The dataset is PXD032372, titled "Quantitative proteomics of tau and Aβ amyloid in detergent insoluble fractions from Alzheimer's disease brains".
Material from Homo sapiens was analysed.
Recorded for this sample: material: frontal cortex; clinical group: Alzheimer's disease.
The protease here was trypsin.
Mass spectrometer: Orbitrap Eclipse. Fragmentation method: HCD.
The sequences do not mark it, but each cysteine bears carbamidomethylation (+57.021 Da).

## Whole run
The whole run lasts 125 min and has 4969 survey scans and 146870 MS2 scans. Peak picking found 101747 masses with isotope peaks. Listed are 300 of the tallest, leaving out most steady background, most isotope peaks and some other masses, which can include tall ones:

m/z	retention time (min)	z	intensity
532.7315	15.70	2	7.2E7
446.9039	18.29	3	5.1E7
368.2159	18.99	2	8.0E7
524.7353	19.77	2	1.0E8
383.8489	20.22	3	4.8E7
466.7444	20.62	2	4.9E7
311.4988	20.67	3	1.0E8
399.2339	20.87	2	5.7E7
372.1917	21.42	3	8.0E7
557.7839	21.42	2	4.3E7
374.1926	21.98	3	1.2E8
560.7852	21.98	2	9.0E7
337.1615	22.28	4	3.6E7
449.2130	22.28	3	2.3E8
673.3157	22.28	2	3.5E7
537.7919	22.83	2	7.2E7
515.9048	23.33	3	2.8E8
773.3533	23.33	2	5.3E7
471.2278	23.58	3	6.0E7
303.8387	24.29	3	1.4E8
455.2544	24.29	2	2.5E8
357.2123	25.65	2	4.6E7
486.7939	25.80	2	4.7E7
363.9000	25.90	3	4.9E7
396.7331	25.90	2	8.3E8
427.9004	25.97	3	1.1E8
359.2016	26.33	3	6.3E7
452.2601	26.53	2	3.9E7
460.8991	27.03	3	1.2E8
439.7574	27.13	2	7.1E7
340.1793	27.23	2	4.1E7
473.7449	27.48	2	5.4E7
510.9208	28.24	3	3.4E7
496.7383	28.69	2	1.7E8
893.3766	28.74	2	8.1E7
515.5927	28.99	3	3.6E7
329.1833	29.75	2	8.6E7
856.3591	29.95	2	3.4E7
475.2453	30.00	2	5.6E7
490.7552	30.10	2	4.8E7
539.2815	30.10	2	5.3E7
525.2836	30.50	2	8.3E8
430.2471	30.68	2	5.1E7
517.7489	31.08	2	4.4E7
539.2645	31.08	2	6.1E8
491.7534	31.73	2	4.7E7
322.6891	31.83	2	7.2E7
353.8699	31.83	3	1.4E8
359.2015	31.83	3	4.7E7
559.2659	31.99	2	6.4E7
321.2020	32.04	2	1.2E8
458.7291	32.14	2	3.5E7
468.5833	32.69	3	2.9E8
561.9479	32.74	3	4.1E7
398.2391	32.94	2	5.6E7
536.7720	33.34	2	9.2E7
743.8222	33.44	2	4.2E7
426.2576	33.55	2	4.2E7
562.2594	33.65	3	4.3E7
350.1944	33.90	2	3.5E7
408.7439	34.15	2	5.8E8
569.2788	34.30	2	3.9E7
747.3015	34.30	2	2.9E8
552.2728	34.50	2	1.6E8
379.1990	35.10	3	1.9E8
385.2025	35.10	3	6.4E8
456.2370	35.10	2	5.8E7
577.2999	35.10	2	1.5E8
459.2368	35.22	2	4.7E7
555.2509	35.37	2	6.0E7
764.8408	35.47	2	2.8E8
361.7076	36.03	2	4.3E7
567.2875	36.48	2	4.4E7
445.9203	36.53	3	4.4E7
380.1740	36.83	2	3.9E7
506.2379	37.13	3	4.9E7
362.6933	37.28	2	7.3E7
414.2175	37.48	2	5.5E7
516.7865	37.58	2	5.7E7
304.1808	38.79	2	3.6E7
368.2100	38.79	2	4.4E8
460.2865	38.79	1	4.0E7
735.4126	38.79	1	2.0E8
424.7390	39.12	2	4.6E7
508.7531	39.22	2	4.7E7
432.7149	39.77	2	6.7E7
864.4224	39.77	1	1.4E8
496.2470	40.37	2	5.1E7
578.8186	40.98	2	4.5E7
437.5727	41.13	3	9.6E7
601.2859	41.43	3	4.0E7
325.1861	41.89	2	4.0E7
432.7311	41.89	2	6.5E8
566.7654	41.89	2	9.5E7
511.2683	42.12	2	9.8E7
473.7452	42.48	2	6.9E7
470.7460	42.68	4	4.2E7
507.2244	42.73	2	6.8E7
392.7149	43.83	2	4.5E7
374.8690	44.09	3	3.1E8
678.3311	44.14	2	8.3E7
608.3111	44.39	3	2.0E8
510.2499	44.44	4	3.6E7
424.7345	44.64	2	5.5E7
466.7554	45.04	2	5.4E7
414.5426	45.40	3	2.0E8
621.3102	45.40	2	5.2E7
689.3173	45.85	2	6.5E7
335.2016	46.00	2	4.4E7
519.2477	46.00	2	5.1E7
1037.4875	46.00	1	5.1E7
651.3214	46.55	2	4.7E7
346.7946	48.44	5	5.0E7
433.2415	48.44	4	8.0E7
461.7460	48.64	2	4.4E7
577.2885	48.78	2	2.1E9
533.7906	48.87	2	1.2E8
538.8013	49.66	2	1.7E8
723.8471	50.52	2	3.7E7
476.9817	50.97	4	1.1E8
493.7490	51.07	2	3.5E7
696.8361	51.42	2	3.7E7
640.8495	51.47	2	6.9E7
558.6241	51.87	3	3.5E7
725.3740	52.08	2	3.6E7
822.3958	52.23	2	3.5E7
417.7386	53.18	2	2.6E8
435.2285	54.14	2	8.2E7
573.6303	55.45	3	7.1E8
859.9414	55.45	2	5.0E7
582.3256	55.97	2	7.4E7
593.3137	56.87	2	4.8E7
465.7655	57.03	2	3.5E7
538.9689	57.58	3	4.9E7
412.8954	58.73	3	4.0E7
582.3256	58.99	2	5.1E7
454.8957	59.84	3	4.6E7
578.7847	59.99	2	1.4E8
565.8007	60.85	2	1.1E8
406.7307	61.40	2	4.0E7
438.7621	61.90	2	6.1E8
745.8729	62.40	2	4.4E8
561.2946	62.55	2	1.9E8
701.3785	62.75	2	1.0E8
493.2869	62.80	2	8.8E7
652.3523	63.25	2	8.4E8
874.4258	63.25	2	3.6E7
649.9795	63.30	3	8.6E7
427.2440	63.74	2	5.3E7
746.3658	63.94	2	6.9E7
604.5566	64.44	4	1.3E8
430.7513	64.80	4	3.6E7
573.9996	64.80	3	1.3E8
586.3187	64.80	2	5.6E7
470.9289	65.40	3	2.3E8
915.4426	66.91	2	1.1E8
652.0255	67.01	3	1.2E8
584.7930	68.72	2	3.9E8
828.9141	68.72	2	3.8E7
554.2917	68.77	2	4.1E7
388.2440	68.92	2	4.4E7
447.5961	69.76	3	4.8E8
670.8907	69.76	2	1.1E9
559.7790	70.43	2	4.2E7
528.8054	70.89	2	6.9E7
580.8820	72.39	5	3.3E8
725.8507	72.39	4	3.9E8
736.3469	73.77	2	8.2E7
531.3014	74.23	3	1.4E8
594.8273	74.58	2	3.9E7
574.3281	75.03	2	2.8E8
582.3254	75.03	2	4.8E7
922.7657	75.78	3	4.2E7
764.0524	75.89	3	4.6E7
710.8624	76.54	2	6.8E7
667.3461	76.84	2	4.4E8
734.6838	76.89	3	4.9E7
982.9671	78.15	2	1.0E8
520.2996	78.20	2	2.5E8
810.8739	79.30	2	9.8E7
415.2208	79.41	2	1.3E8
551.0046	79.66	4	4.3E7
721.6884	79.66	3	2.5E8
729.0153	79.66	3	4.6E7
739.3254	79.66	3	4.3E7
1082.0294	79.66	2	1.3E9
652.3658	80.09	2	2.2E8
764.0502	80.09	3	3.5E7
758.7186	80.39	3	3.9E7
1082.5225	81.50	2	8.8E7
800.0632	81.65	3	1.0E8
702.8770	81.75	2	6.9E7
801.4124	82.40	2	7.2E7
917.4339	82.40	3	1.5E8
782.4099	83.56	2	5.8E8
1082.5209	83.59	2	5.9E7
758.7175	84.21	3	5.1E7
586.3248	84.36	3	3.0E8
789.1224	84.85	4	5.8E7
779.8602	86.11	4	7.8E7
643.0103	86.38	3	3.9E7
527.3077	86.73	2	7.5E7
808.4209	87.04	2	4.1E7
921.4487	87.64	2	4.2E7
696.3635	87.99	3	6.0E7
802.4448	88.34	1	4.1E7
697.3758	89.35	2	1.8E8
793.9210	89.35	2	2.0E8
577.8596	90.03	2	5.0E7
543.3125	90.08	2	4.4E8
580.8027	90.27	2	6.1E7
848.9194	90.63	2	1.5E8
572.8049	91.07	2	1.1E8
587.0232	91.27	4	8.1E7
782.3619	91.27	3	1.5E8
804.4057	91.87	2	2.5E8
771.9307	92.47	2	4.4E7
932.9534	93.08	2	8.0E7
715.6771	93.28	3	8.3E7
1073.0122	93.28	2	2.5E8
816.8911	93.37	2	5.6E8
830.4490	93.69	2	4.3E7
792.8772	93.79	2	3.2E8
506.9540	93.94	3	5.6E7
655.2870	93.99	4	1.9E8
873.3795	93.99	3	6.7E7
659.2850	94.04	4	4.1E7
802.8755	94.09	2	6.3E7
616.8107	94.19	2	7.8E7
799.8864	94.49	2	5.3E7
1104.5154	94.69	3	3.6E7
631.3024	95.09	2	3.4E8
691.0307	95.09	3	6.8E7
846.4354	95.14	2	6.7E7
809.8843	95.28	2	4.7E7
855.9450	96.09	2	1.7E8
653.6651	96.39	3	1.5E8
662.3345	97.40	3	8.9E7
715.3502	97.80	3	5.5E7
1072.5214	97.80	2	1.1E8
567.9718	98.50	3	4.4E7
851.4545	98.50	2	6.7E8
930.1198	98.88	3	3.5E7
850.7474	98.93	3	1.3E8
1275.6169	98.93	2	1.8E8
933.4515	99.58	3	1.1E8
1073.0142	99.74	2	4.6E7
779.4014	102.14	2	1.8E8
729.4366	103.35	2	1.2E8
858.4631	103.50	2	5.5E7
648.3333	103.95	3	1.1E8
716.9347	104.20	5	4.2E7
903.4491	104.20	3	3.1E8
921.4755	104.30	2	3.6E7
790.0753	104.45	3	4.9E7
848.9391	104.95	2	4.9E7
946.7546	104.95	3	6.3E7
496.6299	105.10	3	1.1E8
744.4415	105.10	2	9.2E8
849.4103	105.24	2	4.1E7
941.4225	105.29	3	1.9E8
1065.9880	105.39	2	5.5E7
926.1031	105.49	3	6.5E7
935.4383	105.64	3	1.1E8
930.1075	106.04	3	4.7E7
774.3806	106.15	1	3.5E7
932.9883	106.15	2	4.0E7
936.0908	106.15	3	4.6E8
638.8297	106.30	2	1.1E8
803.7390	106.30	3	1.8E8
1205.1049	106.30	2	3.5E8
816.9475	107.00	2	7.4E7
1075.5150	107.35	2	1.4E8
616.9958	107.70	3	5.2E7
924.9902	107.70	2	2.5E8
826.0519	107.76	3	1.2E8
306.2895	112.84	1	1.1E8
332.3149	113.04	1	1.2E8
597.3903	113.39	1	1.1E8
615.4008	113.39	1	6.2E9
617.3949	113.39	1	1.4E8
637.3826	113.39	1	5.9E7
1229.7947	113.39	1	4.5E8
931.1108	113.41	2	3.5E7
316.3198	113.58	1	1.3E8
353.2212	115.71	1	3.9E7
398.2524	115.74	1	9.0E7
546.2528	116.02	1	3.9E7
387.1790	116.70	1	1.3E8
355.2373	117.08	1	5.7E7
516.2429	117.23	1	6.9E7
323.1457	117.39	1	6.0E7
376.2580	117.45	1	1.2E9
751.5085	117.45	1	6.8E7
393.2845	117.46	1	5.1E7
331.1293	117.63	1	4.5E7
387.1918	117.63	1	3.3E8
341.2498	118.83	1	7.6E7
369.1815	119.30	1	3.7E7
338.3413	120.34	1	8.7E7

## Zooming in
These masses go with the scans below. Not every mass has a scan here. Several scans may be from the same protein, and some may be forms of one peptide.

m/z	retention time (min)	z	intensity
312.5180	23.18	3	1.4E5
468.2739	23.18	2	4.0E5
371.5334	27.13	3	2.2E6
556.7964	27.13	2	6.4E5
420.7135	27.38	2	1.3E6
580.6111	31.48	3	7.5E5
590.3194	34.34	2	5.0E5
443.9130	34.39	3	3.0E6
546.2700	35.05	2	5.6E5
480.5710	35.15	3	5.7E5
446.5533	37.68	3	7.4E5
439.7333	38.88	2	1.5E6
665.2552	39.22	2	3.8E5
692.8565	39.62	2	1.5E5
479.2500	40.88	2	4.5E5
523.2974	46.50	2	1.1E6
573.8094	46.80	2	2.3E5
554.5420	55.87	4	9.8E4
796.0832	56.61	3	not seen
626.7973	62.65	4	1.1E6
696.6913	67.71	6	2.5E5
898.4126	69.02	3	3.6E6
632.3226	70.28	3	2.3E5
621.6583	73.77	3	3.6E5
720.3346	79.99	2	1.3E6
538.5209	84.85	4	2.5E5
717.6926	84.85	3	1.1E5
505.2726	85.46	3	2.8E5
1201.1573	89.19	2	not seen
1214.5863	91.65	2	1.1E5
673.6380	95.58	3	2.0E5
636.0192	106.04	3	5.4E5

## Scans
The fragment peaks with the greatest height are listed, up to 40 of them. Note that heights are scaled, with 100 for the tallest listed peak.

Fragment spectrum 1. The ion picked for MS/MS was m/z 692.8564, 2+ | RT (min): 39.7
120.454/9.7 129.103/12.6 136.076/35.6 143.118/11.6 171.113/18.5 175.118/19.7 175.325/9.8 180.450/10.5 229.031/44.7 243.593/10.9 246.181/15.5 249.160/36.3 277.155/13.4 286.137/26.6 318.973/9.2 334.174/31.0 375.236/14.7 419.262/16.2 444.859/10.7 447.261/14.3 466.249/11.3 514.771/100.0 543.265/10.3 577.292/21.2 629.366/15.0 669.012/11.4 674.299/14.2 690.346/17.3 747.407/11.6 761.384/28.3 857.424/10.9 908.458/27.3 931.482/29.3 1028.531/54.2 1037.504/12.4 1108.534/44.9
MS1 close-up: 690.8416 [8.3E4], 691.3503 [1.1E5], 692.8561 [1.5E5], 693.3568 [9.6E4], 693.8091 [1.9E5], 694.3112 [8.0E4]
Putative IDs:
1. AVDAPPSSVTSTPR 90%
What each peak is: 143.118: a2; 171.113: b2; 175.118: y1; 286.137: b3; 466.249: y9++; 514.771: y10++; 747.407: y7; 931.482: y9; 1028.531: y10
Likely co-fragmented peptide: YLAEFATGNDRK (2+), giving 277.155: b2; 761.384: y7; 908.458: y8; 1037.504: y9; 1108.534: y10

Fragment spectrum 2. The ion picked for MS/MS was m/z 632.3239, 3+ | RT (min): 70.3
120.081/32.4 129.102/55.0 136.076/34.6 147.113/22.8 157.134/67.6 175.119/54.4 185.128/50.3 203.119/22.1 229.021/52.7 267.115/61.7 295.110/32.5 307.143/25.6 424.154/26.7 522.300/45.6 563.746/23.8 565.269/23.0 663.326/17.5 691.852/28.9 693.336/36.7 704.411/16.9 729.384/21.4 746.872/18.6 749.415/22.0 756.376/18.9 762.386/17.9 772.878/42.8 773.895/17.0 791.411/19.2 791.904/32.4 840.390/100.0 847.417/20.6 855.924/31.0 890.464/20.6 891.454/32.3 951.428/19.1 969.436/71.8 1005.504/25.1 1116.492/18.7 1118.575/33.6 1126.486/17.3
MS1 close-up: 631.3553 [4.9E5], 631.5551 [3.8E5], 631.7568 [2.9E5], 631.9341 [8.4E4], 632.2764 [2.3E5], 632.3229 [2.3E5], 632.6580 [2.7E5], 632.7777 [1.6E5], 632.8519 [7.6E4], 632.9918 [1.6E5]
Putative IDs:
1. LAEAQTYLDKVENICK 99%
What each peak is: 129.102: y1-H2O; 136.076: imm Y; 147.113: y1; 157.134: a2; 185.128: b2; 307.143: y2; 663.326: y5; 691.852: y11++; 746.872: y12-H2O++; 762.386: y6; 791.411: y13++; 847.417: y14-NH3++; 855.924: y14++; 890.464: b8; 891.454: y15++; 1005.504: b9; 1118.575: y9

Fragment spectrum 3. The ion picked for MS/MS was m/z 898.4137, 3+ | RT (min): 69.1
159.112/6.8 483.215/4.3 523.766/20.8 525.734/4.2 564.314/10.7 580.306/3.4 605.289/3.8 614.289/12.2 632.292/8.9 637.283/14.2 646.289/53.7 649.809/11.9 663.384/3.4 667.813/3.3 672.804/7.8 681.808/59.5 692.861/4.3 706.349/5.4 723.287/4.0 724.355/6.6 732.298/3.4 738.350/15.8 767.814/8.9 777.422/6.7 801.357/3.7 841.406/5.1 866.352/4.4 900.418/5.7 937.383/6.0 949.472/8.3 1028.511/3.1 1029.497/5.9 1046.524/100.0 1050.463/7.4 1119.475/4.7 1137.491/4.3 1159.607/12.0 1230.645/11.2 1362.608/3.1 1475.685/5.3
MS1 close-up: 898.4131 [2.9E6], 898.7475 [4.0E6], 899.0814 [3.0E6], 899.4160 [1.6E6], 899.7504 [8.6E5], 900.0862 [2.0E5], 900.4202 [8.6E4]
Putative IDs: not identified

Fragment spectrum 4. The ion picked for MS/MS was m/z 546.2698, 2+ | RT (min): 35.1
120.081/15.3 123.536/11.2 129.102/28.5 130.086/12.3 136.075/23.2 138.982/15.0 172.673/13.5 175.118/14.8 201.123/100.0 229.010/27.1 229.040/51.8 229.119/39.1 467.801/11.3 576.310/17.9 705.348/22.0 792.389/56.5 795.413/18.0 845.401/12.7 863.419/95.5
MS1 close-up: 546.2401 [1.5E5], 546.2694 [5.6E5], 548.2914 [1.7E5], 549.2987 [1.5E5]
Putative IDs:
1. DIASENSISR 99%
What each peak is: 175.118: y1; 201.123: a2; 229.119: b2; 576.310: y5; 705.348: y6; 792.389: y7; 845.401: y8-H2O; 863.419: y8

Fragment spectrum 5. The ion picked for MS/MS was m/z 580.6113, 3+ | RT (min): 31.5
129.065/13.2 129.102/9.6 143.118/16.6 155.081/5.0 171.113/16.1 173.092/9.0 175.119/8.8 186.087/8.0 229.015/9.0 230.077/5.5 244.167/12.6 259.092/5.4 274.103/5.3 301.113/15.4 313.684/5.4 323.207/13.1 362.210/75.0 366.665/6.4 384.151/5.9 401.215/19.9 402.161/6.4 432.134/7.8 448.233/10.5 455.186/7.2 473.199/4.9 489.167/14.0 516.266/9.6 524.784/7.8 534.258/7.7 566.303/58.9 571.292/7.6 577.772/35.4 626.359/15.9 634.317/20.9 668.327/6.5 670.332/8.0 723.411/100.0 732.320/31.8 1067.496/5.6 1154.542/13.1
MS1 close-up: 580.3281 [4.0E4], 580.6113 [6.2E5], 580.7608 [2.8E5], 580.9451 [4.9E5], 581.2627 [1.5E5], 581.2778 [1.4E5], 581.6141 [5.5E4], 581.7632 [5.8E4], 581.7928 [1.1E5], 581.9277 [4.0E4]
Putative IDs:
1. AGGDTALSGDGDPPKPER 99%
What each peak is: 129.065: b2; 155.081: internal TA-H2O; 173.092: internal TA; 175.119: y1; 186.087: b3; 230.077: internal GGD; 274.103: internal GDT; 301.113: b4; 313.684: y5++; 323.207: internal PPK; 362.210: y6++; 384.151: b5-H2O; 401.215: y3; 402.161: b5; 448.233: y8++; 455.186: b6-H2O; 473.199: b6; 534.258: y10++; 577.772: y11++; 626.359: y5; 634.317: y12++; 723.411: y6; 1154.542: y11

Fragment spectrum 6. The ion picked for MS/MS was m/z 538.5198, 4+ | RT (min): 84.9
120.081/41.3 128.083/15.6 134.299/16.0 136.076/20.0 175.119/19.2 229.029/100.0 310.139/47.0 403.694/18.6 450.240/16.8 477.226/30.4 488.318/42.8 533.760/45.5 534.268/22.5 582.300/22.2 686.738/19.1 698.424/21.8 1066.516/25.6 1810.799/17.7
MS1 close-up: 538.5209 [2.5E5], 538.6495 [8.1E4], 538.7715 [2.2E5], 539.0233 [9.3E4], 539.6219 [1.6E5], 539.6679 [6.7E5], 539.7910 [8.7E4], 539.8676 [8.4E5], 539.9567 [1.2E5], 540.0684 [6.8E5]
Putative IDs:
1. GVFHMPHFIPPDCQSLLR 90%
What each peak is: 120.081: imm F; 175.119: y1; 310.139: internal PPD; 403.694: b7++; 477.226: b8++; 488.318: y4; 533.760: b9++; 534.268: prec-NH3++++; 582.300: b10++; 1066.516: b9

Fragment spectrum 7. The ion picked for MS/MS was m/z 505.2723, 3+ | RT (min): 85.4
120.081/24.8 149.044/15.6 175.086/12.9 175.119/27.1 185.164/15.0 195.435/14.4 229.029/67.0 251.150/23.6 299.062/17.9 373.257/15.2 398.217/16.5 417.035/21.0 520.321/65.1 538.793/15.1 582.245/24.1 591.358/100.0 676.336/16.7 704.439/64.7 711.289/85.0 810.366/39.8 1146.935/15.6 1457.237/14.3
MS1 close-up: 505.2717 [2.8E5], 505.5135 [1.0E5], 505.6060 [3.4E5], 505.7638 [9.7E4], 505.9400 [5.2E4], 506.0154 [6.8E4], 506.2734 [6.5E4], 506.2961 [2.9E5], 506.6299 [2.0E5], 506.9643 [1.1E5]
Putative IDs:
1. HLSDEEVLAFVVR 99%
What each peak is: 120.081: imm F; 175.119: y1; 251.150: b2; 373.257: y3; 520.321: y4; 582.245: b5; 591.358: y5; 704.439: y6; 711.289: b6; 810.366: b7

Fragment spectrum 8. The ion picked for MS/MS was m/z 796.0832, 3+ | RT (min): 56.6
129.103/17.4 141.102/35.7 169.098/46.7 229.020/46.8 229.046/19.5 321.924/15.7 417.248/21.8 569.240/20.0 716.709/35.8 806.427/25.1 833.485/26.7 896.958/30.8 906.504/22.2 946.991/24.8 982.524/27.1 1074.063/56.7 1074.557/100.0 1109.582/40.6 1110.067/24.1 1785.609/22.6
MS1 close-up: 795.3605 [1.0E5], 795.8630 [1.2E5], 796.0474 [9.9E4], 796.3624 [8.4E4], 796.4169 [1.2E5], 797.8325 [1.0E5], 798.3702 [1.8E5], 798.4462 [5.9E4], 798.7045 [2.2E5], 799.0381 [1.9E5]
Putative IDs:
1. APAPSAVVSSRN[Deamidated]GGETAPGPLGPAPK 50%
What each peak is: 129.103: y1-H2O; 141.102: a2; 169.098: b2; 417.248: y9++; 833.485: y9; 896.958: y19++; 1074.063: y23++; 1074.557: y23++ 13C; 1109.582: y24++

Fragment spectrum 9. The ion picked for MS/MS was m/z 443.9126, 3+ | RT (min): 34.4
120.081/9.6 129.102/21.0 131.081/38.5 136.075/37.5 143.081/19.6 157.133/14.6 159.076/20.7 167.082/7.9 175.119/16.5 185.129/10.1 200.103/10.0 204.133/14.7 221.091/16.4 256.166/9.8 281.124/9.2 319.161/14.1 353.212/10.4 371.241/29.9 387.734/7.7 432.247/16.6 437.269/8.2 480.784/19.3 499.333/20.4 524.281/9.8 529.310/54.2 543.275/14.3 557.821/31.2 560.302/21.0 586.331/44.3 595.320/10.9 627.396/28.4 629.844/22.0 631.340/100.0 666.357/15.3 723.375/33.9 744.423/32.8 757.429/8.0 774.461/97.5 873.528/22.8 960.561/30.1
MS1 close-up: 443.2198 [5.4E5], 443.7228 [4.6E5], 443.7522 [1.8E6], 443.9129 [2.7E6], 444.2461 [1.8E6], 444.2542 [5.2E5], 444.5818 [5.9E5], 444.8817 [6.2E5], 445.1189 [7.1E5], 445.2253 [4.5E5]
Putative IDs:
1. ASGGPSVFQKPVR 99%
What each peak is: 120.081: imm F; 131.081: a2; 159.076: b2; 175.119: y1; 371.241: y3; 387.734: y6++; 437.269: y7++; 480.784: y8++; 499.333: y4; 529.310: y9++; 557.821: y10++; 586.331: y11++; 627.396: y5; 629.844: y12++; 757.429: y6-NH3; 774.461: y6; 873.528: y7; 960.561: y8

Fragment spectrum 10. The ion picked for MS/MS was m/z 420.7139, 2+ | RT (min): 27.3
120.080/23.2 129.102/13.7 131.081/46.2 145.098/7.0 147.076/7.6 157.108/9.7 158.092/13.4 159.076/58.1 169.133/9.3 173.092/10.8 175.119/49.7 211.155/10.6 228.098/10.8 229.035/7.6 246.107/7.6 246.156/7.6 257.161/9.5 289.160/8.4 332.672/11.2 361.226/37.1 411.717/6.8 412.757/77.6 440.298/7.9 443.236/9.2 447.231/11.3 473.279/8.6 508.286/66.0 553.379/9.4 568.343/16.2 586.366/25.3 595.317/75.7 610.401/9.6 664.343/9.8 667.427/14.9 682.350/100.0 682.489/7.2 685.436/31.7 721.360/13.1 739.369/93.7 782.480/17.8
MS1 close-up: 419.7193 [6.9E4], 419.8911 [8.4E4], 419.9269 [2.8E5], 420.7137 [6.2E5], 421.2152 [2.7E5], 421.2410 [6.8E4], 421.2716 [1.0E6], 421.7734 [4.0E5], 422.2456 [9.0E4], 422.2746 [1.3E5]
Putative IDs:
1. TGSSFSVR 99%
What each peak is: 120.080: imm F; 131.081: a2; 157.108: y1-H2O; 158.092: y1-NH3; 159.076: b2; 175.119: y1; 228.098: b3-H2O; 246.107: b3; 257.161: y2-NH3; 289.160: y5-H2O++; 332.672: y6-H2O++; 508.286: y4; 595.317: y5; 664.343: y6-H2O; 682.350: y6; 721.360: y7-H2O; 739.369: y7
Likely co-fragmented peptide: RVLALGGR (2+), giving 440.298: b4; 473.279: y5; 553.379: b5; 586.366: y6; 610.401: b6; 667.427: b7; 685.436: y7

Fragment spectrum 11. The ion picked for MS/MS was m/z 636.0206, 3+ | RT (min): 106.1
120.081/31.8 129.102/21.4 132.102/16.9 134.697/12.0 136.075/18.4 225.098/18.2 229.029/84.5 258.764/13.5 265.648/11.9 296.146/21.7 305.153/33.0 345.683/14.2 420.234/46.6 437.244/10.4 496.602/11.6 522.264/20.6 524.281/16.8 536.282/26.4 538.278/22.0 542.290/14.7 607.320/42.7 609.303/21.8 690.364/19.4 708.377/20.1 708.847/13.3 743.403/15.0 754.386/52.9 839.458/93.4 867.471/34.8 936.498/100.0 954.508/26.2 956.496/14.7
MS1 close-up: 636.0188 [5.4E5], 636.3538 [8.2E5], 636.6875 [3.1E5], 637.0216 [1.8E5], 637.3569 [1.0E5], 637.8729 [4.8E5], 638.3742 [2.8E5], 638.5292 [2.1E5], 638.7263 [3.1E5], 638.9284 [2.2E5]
Putative IDs:
1. ADIVHAFLSIPSLSHSVL 75%
2. ADIVHAFLSIPSLSHSVI 15%
Leucine and isoleucine cannot be told apart here.
What each peak is (first sequence): 120.081: imm F; 132.102: y1; 225.098: internal SH; 420.234: y8++; 522.264: internal PSLSH; 524.281: y5-H2O; 536.282: b5; 542.290: y5; 607.320: b6; 754.386: b7; 839.458: y8; 867.471: b8; 936.498: b9-H2O; 954.508: b9

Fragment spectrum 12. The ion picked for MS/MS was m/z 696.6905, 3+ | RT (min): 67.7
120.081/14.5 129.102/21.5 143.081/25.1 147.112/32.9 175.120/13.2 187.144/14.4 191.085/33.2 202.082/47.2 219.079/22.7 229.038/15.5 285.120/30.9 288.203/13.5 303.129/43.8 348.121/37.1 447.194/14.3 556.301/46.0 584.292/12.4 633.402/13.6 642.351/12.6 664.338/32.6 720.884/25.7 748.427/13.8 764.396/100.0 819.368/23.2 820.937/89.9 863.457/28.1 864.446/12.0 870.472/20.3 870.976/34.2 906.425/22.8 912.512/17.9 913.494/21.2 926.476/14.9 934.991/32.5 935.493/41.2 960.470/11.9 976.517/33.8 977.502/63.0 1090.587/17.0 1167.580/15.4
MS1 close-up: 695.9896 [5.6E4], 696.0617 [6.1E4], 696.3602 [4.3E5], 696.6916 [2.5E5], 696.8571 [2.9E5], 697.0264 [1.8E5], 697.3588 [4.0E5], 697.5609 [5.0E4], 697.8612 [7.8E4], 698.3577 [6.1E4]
Putative IDs:
1. SMEVLSITDAGGGGSPVPTRR with an M+1 precursor 90%
What each peak is: 175.120: y1; 191.085: a2; 202.082: internal GGS; 219.079: b2; 348.121: b3; 447.194: b4; 556.301: y12++; 664.338: y14++; 720.884: y15++; 764.396: y16++; 820.937: y17++; 870.472: y18++; 870.976: y18++ 13C; 926.476: y19-NH3++; 934.991: y19++; 935.493: y19++ 13C

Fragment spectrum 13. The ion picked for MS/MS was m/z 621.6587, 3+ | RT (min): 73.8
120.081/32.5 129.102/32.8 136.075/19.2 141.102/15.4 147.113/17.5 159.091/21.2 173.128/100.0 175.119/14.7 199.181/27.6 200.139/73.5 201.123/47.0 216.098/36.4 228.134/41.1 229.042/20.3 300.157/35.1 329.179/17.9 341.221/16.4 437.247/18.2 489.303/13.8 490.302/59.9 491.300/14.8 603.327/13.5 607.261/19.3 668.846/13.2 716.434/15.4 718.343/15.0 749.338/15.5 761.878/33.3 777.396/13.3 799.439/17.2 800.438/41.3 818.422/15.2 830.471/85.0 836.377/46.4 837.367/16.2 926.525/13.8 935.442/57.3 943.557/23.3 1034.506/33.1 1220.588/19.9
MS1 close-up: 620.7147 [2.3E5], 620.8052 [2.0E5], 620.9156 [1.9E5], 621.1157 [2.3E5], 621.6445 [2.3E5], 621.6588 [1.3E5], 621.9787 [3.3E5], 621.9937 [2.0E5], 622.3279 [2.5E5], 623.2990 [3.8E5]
Putative IDs:
1. NLIWTNDKTTADPFVK 90%
What each peak is: 120.081: imm F; 129.102: y1-H2O; 147.113: y1; 159.091: imm W; 200.139: a2; 228.134: b2; 341.221: b3; 490.302: y4; 668.846: y12++; 761.878: y13++; 818.422: y14++
Likely co-fragmented peptide: ADLINNLGTIAK (2+), giving 300.157: b3; 489.303: y5; 716.434: y7; 830.471: y8; 943.557: y9

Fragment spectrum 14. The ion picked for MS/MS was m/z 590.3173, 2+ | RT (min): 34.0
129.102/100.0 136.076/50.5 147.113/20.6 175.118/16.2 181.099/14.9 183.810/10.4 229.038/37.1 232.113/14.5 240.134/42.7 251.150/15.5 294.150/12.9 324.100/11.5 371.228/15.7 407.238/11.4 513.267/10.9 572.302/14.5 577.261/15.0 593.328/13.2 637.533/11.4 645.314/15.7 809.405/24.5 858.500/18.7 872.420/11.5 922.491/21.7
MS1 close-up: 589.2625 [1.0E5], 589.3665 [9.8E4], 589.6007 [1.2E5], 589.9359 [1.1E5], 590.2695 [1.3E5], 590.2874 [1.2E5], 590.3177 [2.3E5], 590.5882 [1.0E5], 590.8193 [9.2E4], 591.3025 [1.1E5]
Putative IDs:
1. EKLSESVLM[Oxidation]K 99%
What each peak is: 129.102: y1-H2O; 147.113: y1; 240.134: b2-H2O; 294.150: y2; 371.228: b3; 593.328: y5; 809.405: y7; 922.491: y8

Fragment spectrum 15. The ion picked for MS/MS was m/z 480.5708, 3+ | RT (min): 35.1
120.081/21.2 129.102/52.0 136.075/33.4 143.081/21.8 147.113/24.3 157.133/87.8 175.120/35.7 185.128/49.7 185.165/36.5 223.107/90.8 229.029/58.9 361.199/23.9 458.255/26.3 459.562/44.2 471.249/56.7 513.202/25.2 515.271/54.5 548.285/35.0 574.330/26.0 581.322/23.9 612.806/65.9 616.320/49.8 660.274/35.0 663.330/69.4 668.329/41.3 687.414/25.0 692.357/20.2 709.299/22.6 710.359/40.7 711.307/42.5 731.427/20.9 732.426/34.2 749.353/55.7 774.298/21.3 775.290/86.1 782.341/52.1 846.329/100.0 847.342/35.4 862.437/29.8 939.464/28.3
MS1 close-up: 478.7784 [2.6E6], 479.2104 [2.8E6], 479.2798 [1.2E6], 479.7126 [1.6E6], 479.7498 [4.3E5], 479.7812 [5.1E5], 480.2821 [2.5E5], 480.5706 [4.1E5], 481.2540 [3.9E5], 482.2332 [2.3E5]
Putative IDs:
1. NTERPPETGPWR 99%
What each peak is: 175.120: y1; 361.199: y2; 458.255: y3; 515.271: y4; 548.285: y9++; 612.806: y10++; 616.320: y5; 663.330: y11++; 939.464: y8

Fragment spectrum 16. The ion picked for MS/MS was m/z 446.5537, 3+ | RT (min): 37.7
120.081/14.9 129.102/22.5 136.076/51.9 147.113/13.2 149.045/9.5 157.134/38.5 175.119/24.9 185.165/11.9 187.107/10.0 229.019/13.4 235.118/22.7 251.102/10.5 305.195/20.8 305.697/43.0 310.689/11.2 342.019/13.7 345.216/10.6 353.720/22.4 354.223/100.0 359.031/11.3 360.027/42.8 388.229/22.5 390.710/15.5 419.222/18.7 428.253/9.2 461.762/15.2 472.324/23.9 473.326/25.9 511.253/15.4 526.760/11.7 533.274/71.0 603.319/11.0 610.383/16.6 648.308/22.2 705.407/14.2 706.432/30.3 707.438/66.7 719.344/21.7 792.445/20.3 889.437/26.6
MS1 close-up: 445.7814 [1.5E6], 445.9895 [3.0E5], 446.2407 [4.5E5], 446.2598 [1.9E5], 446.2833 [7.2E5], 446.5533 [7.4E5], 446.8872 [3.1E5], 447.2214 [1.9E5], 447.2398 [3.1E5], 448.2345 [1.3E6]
Putative IDs:
1. IGDYGLAHSNYK 99%
What each peak is: 129.102: y1-H2O; 136.076: imm Y; 147.113: y1; 511.253: y4; 526.760: y9++; 648.308: y5; 719.344: y6; 889.437: y8

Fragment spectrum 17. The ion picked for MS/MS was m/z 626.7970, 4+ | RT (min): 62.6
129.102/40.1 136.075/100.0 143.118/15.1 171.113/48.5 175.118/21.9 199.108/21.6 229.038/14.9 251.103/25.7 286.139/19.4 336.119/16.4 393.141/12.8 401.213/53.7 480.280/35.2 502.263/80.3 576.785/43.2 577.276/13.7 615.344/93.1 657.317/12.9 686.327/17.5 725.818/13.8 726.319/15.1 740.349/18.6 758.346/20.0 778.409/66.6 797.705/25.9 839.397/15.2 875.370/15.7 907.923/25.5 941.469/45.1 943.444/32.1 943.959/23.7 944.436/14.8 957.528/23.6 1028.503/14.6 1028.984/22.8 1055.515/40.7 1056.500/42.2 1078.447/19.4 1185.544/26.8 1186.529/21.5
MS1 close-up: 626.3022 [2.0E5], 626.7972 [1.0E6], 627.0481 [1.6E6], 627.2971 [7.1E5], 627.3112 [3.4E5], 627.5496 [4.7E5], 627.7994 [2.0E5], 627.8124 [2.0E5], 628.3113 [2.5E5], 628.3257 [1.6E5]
Putative IDs:
1. IGDYGLAHSNYKEDYYLTPER 99%
What each peak is: 136.075: imm Y; 143.118: a2; 171.113: b2; 175.118: y1; 199.108: internal TP; 286.139: b3; 336.119: internal GDY; 393.141: internal GDYG; 401.213: y3; 502.263: y4; 615.344: y5; 657.317: y10++; 740.349: y18+++; 778.409: y6; 797.705: y20+++; 839.397: y13++; 907.923: y14++; 941.469: y7; 943.444: y15++; 1028.503: y17++; 1056.500: y8; 1185.544: y9

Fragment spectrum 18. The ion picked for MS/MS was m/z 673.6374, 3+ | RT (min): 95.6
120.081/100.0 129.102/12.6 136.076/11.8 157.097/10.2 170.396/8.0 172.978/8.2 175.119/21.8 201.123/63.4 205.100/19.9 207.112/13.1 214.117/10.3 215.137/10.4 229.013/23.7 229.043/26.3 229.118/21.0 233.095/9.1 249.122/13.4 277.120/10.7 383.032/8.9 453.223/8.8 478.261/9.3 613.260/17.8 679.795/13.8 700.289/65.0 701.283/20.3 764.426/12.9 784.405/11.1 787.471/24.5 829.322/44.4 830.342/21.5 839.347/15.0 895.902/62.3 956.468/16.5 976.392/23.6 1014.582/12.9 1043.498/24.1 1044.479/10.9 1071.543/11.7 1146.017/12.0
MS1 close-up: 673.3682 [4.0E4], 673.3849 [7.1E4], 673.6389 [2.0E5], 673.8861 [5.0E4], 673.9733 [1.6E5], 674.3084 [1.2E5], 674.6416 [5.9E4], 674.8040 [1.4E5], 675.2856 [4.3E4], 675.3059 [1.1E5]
Putative IDs:
1. DLLEREEASFESCFMR 99%
What each peak is: 120.081: imm F; 175.119: y1; 201.123: a2; 229.118: b2; 249.122: internal FE-CO; 277.120: internal FE; 453.223: y3; 613.260: y4; 700.289: y5; 829.322: y6; 830.342: y13-H2O++; 839.347: y13++; 895.902: y14++; 956.468: b8; 976.392: y7; 1043.498: b9

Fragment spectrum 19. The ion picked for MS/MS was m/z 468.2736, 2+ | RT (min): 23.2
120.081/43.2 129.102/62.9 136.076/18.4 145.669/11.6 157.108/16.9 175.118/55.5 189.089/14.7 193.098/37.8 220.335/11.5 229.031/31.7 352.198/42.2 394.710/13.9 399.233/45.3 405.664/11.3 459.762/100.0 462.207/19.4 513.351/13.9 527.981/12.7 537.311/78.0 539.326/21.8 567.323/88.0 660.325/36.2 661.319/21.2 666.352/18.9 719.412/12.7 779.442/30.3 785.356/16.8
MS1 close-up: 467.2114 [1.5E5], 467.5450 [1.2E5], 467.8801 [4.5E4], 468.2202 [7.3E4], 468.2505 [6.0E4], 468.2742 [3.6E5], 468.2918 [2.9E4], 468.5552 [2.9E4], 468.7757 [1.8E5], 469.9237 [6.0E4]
Putative IDs:
1. RLEPAPPR 99%
What each peak is: 157.108: y1-H2O; 175.118: y1; 352.198: y3-NH3; 399.233: b3; 459.762: prec-NH3++; 537.311: y5; 539.326: a5; 567.323: b5; 666.352: y6; 779.442: y7

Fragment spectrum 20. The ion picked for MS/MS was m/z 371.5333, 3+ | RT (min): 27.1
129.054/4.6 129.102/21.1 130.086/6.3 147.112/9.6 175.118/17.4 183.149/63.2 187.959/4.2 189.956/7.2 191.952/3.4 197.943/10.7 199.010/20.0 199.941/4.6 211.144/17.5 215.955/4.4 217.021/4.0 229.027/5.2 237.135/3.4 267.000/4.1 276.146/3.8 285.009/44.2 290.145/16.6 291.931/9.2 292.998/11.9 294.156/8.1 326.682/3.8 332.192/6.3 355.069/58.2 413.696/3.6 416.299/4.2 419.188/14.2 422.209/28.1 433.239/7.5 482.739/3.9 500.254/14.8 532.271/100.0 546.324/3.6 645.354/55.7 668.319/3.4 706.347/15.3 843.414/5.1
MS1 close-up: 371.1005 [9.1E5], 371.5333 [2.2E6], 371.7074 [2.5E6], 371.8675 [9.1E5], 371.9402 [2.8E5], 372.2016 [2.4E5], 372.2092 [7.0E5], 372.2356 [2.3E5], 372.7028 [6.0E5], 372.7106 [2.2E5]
Putative IDs:
1. LGVHCITGQK 99%
What each peak is: 129.102: y1-H2O; 130.086: y1-NH3; 147.112: y1; 332.192: y3; 413.696: y7-NH3++; 422.209: y7++; 433.239: y4; 500.254: y9++; 546.324: y5; 706.347: y6; 843.414: y7

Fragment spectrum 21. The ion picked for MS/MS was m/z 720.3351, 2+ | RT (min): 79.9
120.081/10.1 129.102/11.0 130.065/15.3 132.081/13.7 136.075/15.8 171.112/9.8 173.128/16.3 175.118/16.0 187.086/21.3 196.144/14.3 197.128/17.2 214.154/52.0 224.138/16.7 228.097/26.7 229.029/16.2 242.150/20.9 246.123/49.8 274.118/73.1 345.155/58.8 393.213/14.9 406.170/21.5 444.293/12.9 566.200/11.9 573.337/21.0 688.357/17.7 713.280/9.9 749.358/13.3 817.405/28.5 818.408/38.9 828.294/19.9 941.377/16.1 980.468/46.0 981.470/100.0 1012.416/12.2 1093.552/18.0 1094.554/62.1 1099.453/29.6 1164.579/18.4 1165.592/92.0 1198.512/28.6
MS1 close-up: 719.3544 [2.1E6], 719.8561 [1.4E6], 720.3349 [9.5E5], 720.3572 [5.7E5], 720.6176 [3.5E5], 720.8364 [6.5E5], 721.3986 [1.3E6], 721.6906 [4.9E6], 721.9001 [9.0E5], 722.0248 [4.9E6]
Putative IDs:
1. QIVSALDFCHSY 99%
What each peak is: 120.081: imm F; 136.075: imm Y; 214.154: a2; 224.138: b2-H2O; 242.150: b2; 406.170: y3; 566.200: y4; 828.294: y6; 941.377: y7; 1012.416: y8; 1099.453: y9; 1198.512: y10

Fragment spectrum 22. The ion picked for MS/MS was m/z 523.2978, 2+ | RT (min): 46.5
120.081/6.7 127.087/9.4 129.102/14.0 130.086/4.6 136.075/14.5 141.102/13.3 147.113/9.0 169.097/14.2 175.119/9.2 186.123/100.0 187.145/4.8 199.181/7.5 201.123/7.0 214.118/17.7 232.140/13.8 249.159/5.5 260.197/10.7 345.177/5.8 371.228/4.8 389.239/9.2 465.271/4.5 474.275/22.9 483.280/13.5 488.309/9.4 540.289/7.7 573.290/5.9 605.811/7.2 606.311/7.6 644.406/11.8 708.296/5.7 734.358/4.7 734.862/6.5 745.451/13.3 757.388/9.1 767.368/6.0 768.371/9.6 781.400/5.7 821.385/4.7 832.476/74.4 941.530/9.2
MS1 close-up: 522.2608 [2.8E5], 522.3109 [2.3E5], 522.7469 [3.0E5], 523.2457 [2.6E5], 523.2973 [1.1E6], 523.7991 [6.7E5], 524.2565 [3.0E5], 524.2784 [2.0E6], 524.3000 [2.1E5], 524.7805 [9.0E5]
Putative IDs:
1. NVSTGVVELK 99%
What each peak is: 129.102: y1-H2O; 130.086: y1-NH3; 147.113: y1; 186.123: a2; 214.118: b2; 260.197: y2; 345.177: internal VSTG; 371.228: y3-H2O; 389.239: y3; 488.309: y4; 745.451: y7; 832.476: y8

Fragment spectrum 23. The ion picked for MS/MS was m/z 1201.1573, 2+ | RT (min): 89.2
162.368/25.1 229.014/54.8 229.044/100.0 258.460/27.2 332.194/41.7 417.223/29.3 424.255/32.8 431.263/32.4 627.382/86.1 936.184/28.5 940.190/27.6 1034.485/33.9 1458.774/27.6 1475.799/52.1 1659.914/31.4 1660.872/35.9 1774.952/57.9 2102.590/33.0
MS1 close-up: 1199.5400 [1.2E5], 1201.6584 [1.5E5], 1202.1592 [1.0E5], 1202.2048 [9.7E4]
Putative IDs:
1. NITLSLVANPSHLEAVDPVVQGK 90%
What each peak is: 332.194: y3; 424.255: b4-H2O; 431.263: y4; 627.382: y6; 1458.774: y14-NH3; 1475.799: y14; 1659.914: b16; 1660.872: y16; 1774.952: b17

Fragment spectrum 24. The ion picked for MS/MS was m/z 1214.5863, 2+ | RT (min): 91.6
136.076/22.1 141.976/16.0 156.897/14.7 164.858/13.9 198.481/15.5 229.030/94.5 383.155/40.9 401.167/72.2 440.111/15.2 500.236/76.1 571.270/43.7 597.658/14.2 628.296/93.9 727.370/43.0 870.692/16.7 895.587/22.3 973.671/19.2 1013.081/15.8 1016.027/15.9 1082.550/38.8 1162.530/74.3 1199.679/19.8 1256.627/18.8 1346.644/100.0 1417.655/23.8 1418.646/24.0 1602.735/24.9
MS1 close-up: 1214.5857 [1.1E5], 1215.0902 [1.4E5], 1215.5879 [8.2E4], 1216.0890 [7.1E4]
Putative IDs:
1. [Acetyl]-AASEVAGVVANAPSPPESSSLCASK 90%
What each peak is: 383.155: b4-H2O; 401.167: b4; 500.236: b5; 571.270: b6; 628.296: b7; 727.370: b8; 1082.550: b12; 1162.530: y11; 1346.644: y13; 1417.655: y14; 1418.646: y14 13C; 1602.735: y16

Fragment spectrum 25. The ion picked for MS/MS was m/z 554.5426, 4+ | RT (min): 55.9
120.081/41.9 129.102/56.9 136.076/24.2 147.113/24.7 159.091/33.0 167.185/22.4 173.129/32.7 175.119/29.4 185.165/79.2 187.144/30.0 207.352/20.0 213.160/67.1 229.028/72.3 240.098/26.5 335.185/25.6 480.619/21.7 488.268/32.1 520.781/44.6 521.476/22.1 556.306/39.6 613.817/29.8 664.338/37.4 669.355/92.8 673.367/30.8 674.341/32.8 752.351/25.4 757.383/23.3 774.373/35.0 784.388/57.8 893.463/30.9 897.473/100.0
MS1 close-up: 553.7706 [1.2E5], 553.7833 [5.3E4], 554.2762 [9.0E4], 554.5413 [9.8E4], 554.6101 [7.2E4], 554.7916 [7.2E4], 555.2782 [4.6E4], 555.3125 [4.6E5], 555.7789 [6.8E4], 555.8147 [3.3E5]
Putative IDs:
1. KSMEVLSITDAGGGGSPVPTRR 60%
What each peak is: 175.119: y1; 520.781: y11++; 556.306: y12++; 613.817: y13++; 664.338: y14++; 757.383: b7-H2O

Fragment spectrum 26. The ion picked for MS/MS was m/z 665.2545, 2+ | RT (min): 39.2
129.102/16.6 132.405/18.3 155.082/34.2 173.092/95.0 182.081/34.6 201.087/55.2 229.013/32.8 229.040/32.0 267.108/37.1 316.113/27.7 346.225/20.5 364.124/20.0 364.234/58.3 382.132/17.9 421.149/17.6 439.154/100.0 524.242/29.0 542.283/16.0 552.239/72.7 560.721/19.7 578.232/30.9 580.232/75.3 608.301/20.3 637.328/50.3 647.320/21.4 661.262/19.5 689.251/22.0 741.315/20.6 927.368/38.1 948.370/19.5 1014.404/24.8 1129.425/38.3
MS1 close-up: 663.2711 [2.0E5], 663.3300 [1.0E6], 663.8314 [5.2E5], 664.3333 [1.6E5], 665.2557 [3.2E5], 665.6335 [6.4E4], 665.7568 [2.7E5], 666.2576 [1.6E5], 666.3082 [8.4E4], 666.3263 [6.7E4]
Putative IDs:
1. AEDSGEYHCVY 99%
What each peak is: 173.092: a2; 182.081: y1; 201.087: b2; 316.113: b3; 927.368: y7; 1014.404: y8; 1129.425: y9

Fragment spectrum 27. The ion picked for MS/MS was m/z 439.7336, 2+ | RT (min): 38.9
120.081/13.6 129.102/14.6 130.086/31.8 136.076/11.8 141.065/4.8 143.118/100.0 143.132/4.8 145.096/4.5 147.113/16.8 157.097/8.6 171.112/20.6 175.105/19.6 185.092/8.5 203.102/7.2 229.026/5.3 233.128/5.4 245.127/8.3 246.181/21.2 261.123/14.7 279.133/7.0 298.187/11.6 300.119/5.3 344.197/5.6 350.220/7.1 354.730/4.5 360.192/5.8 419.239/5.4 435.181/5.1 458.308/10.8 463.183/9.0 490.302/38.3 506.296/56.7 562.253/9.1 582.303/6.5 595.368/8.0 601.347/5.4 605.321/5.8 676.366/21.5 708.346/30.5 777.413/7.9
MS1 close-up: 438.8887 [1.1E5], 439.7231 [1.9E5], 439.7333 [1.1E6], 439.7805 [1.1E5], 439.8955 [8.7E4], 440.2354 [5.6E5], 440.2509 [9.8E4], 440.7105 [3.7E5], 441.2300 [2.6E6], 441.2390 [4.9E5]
Putative IDs:
1. TTADPFVK 99%
What each peak is: 120.081: imm F; 129.102: y1-H2O; 130.086: y1-NH3; 147.113: y1; 175.105: a2; 185.092: b2-H2O; 203.102: b2; 246.181: y2; 344.197: internal PFV; 490.302: y4; 676.366: y6; 777.413: y7

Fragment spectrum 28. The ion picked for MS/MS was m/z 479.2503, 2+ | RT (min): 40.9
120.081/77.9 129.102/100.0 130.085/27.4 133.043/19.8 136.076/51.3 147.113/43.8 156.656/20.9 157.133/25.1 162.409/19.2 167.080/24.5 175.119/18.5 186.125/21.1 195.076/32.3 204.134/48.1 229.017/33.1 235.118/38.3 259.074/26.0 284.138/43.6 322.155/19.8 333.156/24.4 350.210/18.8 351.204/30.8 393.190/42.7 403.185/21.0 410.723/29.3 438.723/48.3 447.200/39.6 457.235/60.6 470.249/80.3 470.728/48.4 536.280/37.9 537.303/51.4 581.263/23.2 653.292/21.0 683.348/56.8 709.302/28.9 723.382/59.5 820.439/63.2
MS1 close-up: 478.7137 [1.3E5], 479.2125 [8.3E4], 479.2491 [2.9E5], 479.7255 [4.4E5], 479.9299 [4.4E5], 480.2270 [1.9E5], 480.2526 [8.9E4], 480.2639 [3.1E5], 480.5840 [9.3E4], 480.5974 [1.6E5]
Putative IDs:
1. HPWYLGGK 99%
What each peak is: 129.102: y1-H2O; 130.085: y1-NH3; 136.076: imm Y; 147.113: y1; 186.125: y2-H2O; 204.134: y2; 235.118: b2; 403.185: b3-H2O; 410.723: y7++; 447.200: internal PWY; 470.249: prec-H2O++; 537.303: y5; 723.382: y6; 820.439: y7

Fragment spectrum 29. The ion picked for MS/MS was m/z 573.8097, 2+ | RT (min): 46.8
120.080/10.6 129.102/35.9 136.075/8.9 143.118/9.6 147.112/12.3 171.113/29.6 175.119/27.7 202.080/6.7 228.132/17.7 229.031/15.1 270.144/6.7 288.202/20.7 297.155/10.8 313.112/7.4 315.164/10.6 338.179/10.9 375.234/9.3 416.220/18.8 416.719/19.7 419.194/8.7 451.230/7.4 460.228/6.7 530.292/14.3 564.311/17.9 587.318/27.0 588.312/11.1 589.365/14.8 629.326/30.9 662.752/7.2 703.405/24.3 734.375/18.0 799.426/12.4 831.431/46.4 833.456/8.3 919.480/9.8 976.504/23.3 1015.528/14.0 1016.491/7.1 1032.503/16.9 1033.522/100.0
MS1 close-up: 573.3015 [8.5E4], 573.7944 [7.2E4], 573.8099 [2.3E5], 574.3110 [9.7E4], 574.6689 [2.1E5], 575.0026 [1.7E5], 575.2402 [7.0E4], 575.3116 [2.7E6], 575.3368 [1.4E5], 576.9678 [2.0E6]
Putative IDs:
1. IGGSENTLSLR 99%
What each peak is: 143.118: a2; 171.113: b2; 175.119: y1; 202.080: internal GGS; 228.132: b3; 288.202: y2; 297.155: b4-H2O; 315.164: b4; 375.234: y3; 589.365: y5; 703.405: y6; 919.480: y8; 976.504: y9; 1016.491: y10-NH3; 1033.522: y10

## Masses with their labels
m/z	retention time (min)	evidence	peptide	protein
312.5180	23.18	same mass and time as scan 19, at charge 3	RLEPAPPR	LMTK3
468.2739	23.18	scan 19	RLEPAPPR	LMTK3
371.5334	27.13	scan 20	LGVHCITGQK	BRSK1
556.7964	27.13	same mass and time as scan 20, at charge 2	LGVHCITGQK	BRSK1
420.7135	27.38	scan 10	TGSSFSVR	ACOT8
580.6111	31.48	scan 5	AGGDTALSGDGDPPKPER	LMTK3
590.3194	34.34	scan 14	EKLSESVLM[Oxidation]K	BRSK1 (or a close relative)
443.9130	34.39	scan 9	ASGGPSVFQKPVR	BRSK1
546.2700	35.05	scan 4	DIASENSISR	CLIP3
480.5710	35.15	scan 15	NTERPPETGPWR	LMTK3
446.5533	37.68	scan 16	IGDYGLAHSNYK	LMTK3
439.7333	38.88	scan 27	TTADPFVK	SYT12
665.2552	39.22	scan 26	AEDSGEYHCVY	NPTN
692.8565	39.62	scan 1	AVDAPPSSVTSTPR	CLIP3
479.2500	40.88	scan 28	HPWYLGGK	BRSK1
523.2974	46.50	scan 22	NVSTGVVELK	SYT12
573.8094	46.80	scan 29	IGGSENTLSLR	OGDHL
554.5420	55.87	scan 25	KSMEVLSITDAGGGGSPVPTRR (uncertain)	BRSK1, if the peptide is right
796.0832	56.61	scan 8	APAPSAVVSSRN[Deamidated]GGETAPGPLGPAPK (uncertain)	LMTK3, if the peptide is right
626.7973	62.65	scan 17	IGDYGLAHSNYKEDYYLTPER	LMTK3
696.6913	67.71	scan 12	SMEVLSITDAGGGGSPVPTRR with an M+1 precursor	BRSK1
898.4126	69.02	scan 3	not assigned	-
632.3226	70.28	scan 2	LAEAQTYLDKVENICK	IFIT1
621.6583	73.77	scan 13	NLIWTNDKTTADPFVK	SYT12
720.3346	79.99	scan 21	QIVSALDFCHSY	BRSK1
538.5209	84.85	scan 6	GVFHMPHFIPPDCQSLLR	BRSK1 (or a close relative)
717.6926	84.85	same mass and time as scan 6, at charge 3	GVFHMPHFIPPDCQSLLR	BRSK1 (or a close relative)
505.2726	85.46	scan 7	HLSDEEVLAFVVR	LMTK3
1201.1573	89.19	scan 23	NITLSLVANPSHLEAVDPVVQGK	OGDHL
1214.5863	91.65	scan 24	[Acetyl]-AASEVAGVVANAPSPPESSSLCASK	RNF214
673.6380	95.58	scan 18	DLLEREEASFESCFMR	SYT12
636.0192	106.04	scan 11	ADIVHAFLSIPSLSHSVL (I or L uncertain)	BRSK1 (or a close relative)

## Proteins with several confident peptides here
- Scans 1 and 4: 2 peptides of CAP-Gly domain-containing linker protein 3 (CLIP3, Q96DZ5). These scans cover residues 363-376 and 521-530 of its 547 residues.
- Scans 5, 7, 15, 16, 17 and 19: 6 peptides of Serine/threonine-protein kinase LMTK3 (LMTK3, Q96Q04). These scans cover residues 282-302, 353-365, 1014-1025, 1160-1167 and 1185-1202 of its 1460 residues. Scan 8 may belong here too.
- Scans 6, 9, 11, 12, 14, 20, 21 and 28: 8 peptides of Serine/threonine-protein kinase BRSK1 (BRSK1, Q8TDC3). These scans cover residues 50-59, 68-77, 139-150, 246-263, 282-289, 399-419, 622-639 and 650-662 of its 778 residues. 3 of the peptides could also come from a close relative. Scan 25 may belong here too.
- Scans 13, 18, 22 and 27: 4 peptides of Synaptotagmin-12 (SYT12, Q8IV01). These scans cover residues 178-193, 248-257 and 309-324 of its 421 residues.
- Scans 23 and 29: 2 peptides of 2-oxoglutarate dehydrogenase-like, mitochondrial (OGDHL, Q9ULD0). These scans cover residues 181-191 and 352-374 of its 1010 residues.